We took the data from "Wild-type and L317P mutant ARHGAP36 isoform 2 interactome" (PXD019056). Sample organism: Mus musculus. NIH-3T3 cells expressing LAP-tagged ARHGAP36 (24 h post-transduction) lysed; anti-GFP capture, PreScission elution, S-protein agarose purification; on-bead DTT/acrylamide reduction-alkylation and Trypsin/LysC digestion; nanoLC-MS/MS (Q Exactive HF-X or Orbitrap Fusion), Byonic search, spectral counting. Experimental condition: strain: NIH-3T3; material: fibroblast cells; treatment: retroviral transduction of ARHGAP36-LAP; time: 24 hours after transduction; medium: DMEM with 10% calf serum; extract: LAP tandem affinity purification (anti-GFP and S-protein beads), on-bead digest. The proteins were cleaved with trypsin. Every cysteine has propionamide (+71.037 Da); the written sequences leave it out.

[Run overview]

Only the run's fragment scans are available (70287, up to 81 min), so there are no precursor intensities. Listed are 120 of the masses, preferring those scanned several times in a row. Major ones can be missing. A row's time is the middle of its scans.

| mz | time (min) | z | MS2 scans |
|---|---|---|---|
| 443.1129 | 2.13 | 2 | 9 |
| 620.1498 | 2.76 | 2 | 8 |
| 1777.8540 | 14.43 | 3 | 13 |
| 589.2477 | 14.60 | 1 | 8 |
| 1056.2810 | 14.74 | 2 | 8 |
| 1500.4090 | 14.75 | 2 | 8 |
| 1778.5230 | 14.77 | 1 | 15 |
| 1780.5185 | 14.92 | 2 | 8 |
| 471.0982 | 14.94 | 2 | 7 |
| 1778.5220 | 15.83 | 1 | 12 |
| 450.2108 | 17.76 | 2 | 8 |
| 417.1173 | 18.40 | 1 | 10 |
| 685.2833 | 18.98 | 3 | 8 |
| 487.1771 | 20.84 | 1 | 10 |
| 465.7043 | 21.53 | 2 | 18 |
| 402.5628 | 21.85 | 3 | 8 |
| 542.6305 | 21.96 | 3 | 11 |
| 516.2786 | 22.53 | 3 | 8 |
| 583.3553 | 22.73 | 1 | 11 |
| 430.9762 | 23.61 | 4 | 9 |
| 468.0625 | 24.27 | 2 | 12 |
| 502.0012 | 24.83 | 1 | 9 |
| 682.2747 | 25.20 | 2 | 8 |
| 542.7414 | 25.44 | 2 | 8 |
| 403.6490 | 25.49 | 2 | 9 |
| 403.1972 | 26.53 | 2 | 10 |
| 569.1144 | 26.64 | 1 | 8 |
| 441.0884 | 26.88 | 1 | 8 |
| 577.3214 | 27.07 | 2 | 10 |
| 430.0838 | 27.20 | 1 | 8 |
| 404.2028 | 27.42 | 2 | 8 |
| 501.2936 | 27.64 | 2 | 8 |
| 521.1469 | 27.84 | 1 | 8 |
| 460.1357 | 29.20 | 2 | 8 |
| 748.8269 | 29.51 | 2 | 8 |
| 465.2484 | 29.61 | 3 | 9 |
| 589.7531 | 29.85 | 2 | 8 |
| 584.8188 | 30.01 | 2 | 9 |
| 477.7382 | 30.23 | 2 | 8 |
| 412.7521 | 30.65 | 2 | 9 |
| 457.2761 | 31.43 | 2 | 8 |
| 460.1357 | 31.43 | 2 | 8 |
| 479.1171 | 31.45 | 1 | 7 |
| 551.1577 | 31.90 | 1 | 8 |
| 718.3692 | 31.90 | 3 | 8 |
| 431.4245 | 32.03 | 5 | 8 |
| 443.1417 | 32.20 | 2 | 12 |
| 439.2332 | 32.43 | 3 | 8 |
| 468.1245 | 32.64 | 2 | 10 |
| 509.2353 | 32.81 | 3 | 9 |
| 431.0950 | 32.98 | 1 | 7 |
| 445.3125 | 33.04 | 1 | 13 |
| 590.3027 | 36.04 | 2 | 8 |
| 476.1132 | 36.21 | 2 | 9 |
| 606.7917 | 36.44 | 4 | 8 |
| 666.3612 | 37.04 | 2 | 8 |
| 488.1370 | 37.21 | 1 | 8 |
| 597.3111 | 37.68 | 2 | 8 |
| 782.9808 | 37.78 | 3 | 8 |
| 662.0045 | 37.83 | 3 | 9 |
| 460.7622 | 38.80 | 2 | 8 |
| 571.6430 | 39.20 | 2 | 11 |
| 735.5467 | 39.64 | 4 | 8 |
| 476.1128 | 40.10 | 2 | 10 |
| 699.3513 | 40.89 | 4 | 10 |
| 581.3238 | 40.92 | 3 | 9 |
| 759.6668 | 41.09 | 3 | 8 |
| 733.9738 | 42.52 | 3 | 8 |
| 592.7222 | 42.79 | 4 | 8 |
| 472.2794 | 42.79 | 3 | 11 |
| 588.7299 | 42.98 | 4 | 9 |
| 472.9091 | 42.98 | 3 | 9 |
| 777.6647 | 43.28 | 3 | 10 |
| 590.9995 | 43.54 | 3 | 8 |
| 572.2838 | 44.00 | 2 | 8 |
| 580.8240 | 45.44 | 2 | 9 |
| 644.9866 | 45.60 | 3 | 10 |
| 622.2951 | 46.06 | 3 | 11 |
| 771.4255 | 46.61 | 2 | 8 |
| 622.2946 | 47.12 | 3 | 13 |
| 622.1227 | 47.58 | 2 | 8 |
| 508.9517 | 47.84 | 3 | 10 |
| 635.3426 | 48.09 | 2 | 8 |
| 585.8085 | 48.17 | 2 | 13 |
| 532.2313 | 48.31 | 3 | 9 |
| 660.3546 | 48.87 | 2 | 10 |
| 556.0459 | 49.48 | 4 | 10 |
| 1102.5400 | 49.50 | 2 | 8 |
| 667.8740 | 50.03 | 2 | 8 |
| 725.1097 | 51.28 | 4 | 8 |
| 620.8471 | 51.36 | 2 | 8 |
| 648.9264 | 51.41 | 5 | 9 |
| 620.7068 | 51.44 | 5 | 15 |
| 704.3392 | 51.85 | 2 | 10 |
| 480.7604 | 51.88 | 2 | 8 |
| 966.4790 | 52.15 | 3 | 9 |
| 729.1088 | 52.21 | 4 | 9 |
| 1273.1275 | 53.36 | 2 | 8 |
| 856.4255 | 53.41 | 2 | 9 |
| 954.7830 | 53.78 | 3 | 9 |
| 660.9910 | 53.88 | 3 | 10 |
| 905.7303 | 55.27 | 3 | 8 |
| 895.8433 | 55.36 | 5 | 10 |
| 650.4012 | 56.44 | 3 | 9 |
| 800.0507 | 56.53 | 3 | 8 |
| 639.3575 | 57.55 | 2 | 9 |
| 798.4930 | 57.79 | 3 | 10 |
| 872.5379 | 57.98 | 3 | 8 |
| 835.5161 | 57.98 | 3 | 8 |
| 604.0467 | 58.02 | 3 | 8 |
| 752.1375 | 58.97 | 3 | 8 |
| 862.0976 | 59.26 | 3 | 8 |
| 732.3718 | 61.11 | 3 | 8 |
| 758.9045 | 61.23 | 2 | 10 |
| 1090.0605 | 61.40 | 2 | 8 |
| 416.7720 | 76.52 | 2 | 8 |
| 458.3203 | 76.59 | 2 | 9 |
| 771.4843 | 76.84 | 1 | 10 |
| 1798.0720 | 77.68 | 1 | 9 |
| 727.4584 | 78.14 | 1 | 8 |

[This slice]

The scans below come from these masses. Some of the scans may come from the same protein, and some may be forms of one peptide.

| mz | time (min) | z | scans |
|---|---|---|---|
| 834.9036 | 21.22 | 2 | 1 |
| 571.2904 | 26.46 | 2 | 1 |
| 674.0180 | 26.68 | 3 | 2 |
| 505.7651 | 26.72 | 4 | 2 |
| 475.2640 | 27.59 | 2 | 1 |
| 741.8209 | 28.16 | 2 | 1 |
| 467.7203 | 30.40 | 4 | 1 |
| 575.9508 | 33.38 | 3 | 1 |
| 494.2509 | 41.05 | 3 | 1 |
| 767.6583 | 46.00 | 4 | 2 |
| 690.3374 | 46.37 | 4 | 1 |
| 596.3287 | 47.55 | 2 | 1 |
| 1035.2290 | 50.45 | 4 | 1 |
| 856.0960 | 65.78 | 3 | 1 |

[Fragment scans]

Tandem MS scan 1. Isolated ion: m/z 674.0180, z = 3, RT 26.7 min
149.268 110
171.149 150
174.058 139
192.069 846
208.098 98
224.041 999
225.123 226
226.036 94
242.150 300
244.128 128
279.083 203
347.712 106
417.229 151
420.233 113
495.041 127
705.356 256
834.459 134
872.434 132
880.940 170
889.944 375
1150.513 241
Annotated peaks: 225.123 -> b_2-NH3; 242.150 -> b_2; 417.229 -> y_7++; 705.356 -> y_6; 880.940 -> y_16-H2O++; 889.944 -> y_16++
Ranking:
#1 LQSTGNKTEDLKGIDCVK, 60%
#2 another sequence or form, 40%

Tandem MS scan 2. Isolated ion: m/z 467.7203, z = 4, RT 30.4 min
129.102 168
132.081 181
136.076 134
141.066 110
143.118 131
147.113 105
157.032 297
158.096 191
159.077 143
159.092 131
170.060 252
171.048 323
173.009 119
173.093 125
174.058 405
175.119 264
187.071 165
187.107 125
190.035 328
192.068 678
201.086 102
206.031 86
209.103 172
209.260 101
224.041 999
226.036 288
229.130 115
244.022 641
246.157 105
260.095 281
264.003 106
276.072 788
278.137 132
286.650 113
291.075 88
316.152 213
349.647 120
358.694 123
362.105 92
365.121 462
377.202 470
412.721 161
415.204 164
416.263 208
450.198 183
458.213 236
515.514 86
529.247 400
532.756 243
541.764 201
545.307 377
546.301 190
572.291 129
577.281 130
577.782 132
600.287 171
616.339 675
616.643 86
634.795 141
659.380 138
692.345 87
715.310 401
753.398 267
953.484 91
Annotated peaks: 159.092 -> imm(W); 175.119 -> y_1; 229.130 -> y_2-NH3; 246.157 -> y_2; 349.647 -> b_6-NH3++; 377.202 -> y_7++; 412.721 -> y_8++; 416.263 -> y_4; 458.213 -> b_3; 529.247 -> b_4; 532.756 -> y_10-H2O++; 541.764 -> y_10++; 545.307 -> y_5; 572.291 -> a_5; 577.281 -> y_11++; 577.782 -> y_11++ 13C; 600.287 -> b_5; 616.339 -> y_6; 634.795 -> y_12++; 715.310 -> b_6; 753.398 -> y_7; 953.484 -> y_9
Ranking:
#1 WRDAADAEEAHAEGLAR, 99%

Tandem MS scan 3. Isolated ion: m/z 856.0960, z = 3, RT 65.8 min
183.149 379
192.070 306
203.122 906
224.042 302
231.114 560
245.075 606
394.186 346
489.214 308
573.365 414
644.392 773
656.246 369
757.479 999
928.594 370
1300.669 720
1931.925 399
Annotated peaks: 203.122 -> a_2; 231.114 -> b_2; 245.075 -> internal ED; 394.186 -> b_3; 489.214 -> internal CSLN; 573.365 -> y_5; 644.392 -> y_6; 757.479 -> y_7
Ranking:
#1 MVYSTCSLNPVEDEAVIAALLEK, 60%
#2 another sequence or form, 40%

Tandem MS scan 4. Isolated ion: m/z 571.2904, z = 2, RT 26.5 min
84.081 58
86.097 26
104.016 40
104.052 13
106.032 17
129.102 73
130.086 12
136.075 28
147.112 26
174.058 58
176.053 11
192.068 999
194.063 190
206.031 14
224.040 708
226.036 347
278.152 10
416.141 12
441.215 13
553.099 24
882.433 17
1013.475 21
Annotated peaks: 84.081 -> imm(K-NH3); 86.097 -> imm(L/I); 104.052 -> imm(M); 129.102 -> y_1-H2O; 130.086 -> y_1-NH3; 136.075 -> imm(Y); 147.112 -> y_1; 278.152 -> y_2; 441.215 -> y_3; 882.433 -> y_7; 1013.475 -> y_8
Ranking:
#1 KMAQELYMK, 90%

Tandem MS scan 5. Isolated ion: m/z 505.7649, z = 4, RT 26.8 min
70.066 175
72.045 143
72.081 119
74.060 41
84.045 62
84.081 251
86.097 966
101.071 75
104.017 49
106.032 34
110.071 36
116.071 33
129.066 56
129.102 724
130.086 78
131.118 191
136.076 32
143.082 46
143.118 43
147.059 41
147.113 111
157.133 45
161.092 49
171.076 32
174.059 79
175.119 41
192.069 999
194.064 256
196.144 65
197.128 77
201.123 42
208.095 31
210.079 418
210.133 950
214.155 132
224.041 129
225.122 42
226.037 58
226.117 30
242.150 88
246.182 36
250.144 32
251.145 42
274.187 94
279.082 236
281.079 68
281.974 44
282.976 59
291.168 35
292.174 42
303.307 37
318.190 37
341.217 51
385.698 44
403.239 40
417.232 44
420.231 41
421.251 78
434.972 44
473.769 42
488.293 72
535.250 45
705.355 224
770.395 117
Annotated peaks: 72.081 -> imm(V); 74.060 -> y_1++; 84.045 -> imm(E-H2O); 84.081 -> imm(K-NH3); 86.097 -> imm(L/I); 101.071 -> imm(Q); 129.102 -> y_1-H2O; 130.086 -> y_1-NH3; 147.113 -> y_1; 214.155 -> a_2; 225.122 -> b_2-NH3; 242.150 -> b_2; 246.182 -> y_2; 417.232 -> y_7++; 420.231 -> y_3; 473.769 -> y_8++; 535.250 -> y_4; 705.355 -> y_6
Ranking:
#1 LQSTGNKTEDLKGIDCVK, 90%

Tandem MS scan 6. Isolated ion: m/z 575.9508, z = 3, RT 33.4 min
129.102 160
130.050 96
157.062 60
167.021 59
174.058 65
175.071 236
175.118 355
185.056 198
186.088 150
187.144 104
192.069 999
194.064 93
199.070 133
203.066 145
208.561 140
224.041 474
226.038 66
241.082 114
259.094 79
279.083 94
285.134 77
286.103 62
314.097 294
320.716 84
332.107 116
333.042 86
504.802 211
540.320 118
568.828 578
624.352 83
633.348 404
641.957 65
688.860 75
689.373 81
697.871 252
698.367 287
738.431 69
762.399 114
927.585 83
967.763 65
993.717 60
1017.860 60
Annotated peaks: 175.071 -> a_2; 175.118 -> y_1; 185.056 -> b_2-H2O; 186.088 -> internal GAG; 203.066 -> b_2; 241.082 -> internal EE-H2O; 259.094 -> internal EE; 314.097 -> b_3-H2O; 320.716 -> y_5++; 332.107 -> b_3; 504.802 -> y_9++; 540.320 -> y_10++; 568.828 -> y_11++; 624.352 -> y_12-H2O++; 633.348 -> y_12++; 688.860 -> y_13-H2O++; 697.871 -> y_13++; 698.367 -> y_13++ 13C; 738.431 -> y_6-NH3; 762.399 -> y_14++
Ranking:
#1 DSEEEGAGPVDRLPVR, 99%

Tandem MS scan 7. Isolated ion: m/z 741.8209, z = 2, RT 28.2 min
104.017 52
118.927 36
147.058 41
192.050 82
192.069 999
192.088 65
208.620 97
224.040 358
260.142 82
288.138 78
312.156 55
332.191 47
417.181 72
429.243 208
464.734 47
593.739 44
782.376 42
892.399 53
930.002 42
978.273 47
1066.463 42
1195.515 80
Annotated peaks: 260.142 -> a_2; 288.138 -> b_2; 332.191 -> y_3; 417.181 -> b_3; 429.243 -> y_4; 892.399 -> y_8; 1066.463 -> y_9; 1195.515 -> y_10
Ranking:
#1 LCECSFNDPNAK, 90%

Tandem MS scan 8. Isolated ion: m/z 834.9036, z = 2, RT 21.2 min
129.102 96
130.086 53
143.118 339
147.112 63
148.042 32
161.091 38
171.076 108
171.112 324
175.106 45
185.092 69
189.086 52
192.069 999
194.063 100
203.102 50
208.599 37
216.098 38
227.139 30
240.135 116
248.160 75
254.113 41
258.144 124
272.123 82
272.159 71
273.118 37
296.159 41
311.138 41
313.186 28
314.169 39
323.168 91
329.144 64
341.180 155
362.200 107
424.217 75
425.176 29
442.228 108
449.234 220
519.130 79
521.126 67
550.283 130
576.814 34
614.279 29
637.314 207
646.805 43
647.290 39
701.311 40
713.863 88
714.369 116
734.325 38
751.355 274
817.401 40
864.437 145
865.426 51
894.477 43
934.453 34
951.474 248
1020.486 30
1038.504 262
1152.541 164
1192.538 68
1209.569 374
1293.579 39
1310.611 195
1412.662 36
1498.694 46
Annotated peaks: 129.102 -> y_1-H2O; 130.086 -> y_1-NH3; 143.118 -> a_2; 147.112 -> y_1; 161.091 -> internal ST-CO; 171.076 -> internal ST-H2O; 171.112 -> b_2; 175.106 -> internal TT-CO; 185.092 -> internal TT-H2O; 189.086 -> internal ST; 203.102 -> internal TT; 216.098 -> internal NT; 240.135 -> b_3-H2O; 248.160 -> y_2; 258.144 -> b_3; 273.118 -> internal TGN; 341.180 -> b_4-H2O; 362.200 -> y_3; 442.228 -> b_5-H2O; 449.234 -> y_4; 550.283 -> y_5; 614.279 -> b_7-NH3; 637.314 -> y_6; 646.805 -> y_13-H2O++; 647.290 -> y_13-NH3++; 701.311 -> b_8-NH3; 734.325 -> y_7-NH3; 751.355 -> y_7; 864.437 -> y_8; 934.453 -> y_9-NH3; 951.474 -> y_9; 1020.486 -> y_10-H2O; 1038.504 -> y_10; 1152.541 -> y_11; 1192.538 -> y_12-NH3; 1209.569 -> y_12; 1293.579 -> y_13-NH3; 1310.611 -> y_13; 1498.694 -> y_15
Ranking:
#1 GLSTTGNSSLNSTSNTK, 99%

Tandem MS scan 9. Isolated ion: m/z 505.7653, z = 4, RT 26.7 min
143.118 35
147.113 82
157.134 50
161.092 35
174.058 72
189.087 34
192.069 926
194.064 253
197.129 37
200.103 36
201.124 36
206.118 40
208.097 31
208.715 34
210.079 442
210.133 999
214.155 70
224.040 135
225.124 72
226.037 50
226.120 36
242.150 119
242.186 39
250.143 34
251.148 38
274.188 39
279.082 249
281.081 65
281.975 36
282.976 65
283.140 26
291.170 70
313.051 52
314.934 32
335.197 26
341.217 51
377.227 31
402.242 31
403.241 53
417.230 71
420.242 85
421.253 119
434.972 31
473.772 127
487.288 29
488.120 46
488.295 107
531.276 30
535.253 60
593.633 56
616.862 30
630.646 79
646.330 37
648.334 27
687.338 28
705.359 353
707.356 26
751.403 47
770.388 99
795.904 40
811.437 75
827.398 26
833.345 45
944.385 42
The same precursor as scan 5 and at about the same time. Recurring here: scan 5's b_2, y_1, y_4, y_6, y_7++ and y_8++.
Annotated peaks: 147.113 -> y_1; 214.155 -> a_2; 225.124 -> b_2-NH3; 242.150 -> b_2; 417.230 -> y_7++; 473.772 -> y_8++; 535.253 -> y_4; 593.633 -> y_16+++; 646.330 -> y_11++; 648.334 -> y_5; 705.359 -> y_6; 795.904 -> y_14++
Ranking:
#1 LQSTGNKTEDLKGIDCVK, 99%

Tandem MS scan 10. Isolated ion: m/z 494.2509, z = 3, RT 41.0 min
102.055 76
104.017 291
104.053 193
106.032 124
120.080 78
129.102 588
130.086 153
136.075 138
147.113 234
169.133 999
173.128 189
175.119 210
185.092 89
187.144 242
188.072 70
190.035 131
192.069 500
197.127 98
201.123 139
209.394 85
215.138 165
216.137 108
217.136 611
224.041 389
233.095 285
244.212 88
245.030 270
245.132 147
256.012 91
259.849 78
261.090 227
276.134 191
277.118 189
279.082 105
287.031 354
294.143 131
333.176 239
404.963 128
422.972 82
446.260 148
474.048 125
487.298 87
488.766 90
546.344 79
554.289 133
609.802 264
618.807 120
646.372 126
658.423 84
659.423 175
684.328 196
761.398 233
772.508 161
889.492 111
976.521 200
Annotated peaks: 102.055 -> imm(E); 104.053 -> imm(M); 129.102 -> y_1-H2O; 130.086 -> y_1-NH3; 147.113 -> y_1; 217.136 -> a_2; 245.132 -> b_2; 333.176 -> y_3; 446.260 -> y_4; 488.766 -> y_9++; 554.289 -> y_10++; 609.802 -> y_11-H2O++; 618.807 -> y_11++; 646.372 -> y_6; 684.328 -> y_12++; 761.398 -> y_7; 889.492 -> y_8; 976.521 -> y_9
Ranking:
#1 LMEMSKDSLLGEK, 99%

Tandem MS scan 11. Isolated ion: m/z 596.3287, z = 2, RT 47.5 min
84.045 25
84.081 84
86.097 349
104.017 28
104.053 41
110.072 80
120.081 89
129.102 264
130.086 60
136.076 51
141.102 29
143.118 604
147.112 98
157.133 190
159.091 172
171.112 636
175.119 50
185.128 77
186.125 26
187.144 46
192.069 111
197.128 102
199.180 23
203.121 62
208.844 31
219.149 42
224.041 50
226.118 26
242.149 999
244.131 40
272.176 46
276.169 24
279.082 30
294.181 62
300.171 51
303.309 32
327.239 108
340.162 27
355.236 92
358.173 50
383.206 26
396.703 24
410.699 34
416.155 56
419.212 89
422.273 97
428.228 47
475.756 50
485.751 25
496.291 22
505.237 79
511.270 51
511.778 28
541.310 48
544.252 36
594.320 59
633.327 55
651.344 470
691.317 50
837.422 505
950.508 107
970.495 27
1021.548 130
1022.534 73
Annotated peaks: 84.081 -> imm(K-NH3); 86.097 -> imm(L/I); 120.081 -> imm(F); 129.102 -> y_1-H2O; 130.086 -> y_1-NH3; 143.118 -> a_2; 147.112 -> y_1; 157.133 -> internal IA-CO; 159.091 -> imm(W); 171.112 -> b_2; 185.128 -> internal IA; 242.149 -> b_3; 244.131 -> internal DK; 272.176 -> internal LW-CO; 276.169 -> y_2-H2O; 294.181 -> y_2; 300.171 -> internal LW; 327.239 -> a_4; 355.236 -> b_4; 358.173 -> internal GGDK; 410.699 -> y_7-NH3++; 416.155 -> internal WGGD; 419.212 -> y_7++; 422.273 -> y_3; 428.228 -> internal ALWG; 475.756 -> y_8++; 511.270 -> y_9++; 541.310 -> b_5; 594.320 -> y_5; 633.327 -> y_6-H2O; 651.344 -> y_6; 837.422 -> y_7; 950.508 -> y_8; 1021.548 -> y_9
Ranking:
#1 GIALWGGDKFK, 99%

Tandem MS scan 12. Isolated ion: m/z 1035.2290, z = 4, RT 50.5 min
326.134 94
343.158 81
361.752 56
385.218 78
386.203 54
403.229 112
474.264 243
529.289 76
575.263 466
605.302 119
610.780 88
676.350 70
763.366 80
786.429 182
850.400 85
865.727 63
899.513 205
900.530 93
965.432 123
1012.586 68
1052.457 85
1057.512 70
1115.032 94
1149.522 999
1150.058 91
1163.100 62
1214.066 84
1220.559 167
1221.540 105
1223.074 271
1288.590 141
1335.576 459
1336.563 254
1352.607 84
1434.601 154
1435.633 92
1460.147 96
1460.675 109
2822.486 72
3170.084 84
Annotated peaks: 343.158 -> internal QVD; 385.218 -> y_3-H2O; 386.203 -> y_3-NH3; 403.229 -> y_3; 474.264 -> y_4; 529.289 -> b_5; 575.263 -> y_11++; 605.302 -> y_5; 610.780 -> y_12++; 676.350 -> y_6; 763.366 -> y_7; 786.429 -> b_8; 850.400 -> y_8; 899.513 -> b_9; 965.432 -> y_9; 1012.586 -> b_10; 1052.457 -> y_10; 1057.512 -> b_20++; 1115.032 -> b_21++; 1149.522 -> y_11; 1150.058 -> b_22-NH3++; 1214.066 -> b_23-H2O++; 1220.559 -> y_12; 1223.074 -> b_23++; 1288.590 -> b_24++; 1335.576 -> y_13; 1352.607 -> b_25++; 1434.601 -> y_27++
Ranking:
#1 VSKVDTGVILEEGELKDDGEDSEMQVDAPSDSSAMAQQK, 99%

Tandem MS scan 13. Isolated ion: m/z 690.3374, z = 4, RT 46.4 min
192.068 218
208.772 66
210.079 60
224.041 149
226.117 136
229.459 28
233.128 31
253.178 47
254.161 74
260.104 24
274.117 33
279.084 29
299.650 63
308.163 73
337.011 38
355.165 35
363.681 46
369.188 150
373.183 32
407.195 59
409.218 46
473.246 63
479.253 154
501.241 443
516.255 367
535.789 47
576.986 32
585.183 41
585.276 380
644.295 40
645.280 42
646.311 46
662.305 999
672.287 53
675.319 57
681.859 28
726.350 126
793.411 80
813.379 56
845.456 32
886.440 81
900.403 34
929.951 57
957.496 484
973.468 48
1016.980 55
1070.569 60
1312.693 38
Annotated peaks: 299.650 -> b_5++; 355.165 -> b_6-NH3++; 363.681 -> b_6++; 373.183 -> b_3; 407.195 -> b_7++; 473.246 -> a_4; 479.253 -> y_8++; 501.241 -> b_4; 535.789 -> y_9++; 675.319 -> y_5; 726.350 -> b_6; 793.411 -> y_13++; 813.379 -> b_7; 886.440 -> y_15++; 900.403 -> b_8; 929.951 -> y_16++; 957.496 -> y_8; 973.468 -> y_17++; 1016.980 -> y_18++; 1070.569 -> y_9; 1312.693 -> y_11
Ranking:
#1 SREQPQSSSGESWELLPGKEELER, 99%

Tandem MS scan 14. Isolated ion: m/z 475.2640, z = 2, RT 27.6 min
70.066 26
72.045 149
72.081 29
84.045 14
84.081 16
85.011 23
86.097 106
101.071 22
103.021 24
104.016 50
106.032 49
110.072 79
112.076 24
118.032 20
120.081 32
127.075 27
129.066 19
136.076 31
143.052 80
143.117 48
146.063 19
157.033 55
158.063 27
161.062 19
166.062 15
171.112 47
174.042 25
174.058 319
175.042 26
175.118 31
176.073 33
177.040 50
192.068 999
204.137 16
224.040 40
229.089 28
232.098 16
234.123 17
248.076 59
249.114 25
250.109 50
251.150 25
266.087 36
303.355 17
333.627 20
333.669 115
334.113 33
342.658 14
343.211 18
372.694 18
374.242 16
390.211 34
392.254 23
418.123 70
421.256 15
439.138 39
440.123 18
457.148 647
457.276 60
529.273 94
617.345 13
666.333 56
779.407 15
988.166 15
Annotated peaks: 70.066 -> imm(P); 72.081 -> imm(V); 84.045 -> imm(E-H2O); 86.097 -> imm(L/I); 110.072 -> imm(H); 143.117 -> a_2; 171.112 -> b_2; 175.118 -> y_1; 333.669 -> y_6++; 343.211 -> y_3; 390.211 -> y_7++; 421.256 -> b_4; 529.273 -> y_5; 666.333 -> y_6; 779.407 -> y_7
Ranking:
#1 AVLHGEAPR, 65%
#2 another sequence or form, 35%

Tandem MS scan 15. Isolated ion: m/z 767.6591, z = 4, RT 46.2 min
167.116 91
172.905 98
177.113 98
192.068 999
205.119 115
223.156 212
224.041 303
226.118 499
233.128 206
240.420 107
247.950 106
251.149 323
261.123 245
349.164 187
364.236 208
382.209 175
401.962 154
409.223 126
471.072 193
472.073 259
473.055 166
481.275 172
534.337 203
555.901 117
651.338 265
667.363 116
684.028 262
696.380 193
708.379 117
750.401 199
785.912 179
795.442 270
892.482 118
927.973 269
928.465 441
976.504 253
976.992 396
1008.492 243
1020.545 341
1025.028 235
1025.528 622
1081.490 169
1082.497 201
Annotated peaks: none
Ranking: no peptide assigned

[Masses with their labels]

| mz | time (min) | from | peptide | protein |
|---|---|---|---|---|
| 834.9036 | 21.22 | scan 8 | GLSTTGNSSLNSTSNTK | Zfr |
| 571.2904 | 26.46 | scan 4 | KMAQELYMK | Eif3b |
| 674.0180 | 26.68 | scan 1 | LQSTGNKTEDLKGIDCVK (uncertain) | Zfr, if the peptide is right |
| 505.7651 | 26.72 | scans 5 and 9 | LQSTGNKTEDLKGIDCVK | Zfr |
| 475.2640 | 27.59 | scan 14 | AVLHGEAPR (uncertain) | Eif3b, if the peptide is right |
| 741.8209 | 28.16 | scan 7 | LCECSFNDPNAK | Zfr |
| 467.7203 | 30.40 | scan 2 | WRDAADAEEAHAEGLAR | Pja1 |
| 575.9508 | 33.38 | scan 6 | DSEEEGAGPVDRLPVR | Pja1 |
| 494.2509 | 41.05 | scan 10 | LMEMSKDSLLGEK | Mcm7 |
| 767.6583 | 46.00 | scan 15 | not assigned | - |
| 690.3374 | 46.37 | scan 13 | SREQPQSSSGESWELLPGKEELER | Pja1 |
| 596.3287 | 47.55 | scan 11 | GIALWGGDKFK | Eif3b |
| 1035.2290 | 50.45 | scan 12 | VSKVDTGVILEEGELKDDGEDSEMQVDAPSDSSAMAQQK | Cpsf2 |
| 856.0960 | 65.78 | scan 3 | MVYSTCSLNPVEDEAVIAALLEK (uncertain) | Nsun2, if the peptide is right |

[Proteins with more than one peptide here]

- Scans 2, 6 and 13: 3 peptides of E3 ubiquitin-protein ligase Praja-1 (Pja1, O55176). These scans cover residues 87-102, 244-260 and 333-356 of its 578 residues.
- Scans 4 and 11: 2 peptides of Eukaryotic translation initiation factor 3 subunit B (Eif3b, Q8JZQ9). These scans cover residues 345-355 and 751-759 of its 803 residues. Scan 14 may belong here too.
- Scans 5, 7, 8 and 9: 3 peptides of Zinc finger RNA-binding protein (Zfr, O88532). These scans cover residues 468-484, 510-527 and 586-597 of its 1074 residues. Scan 1 may belong here too.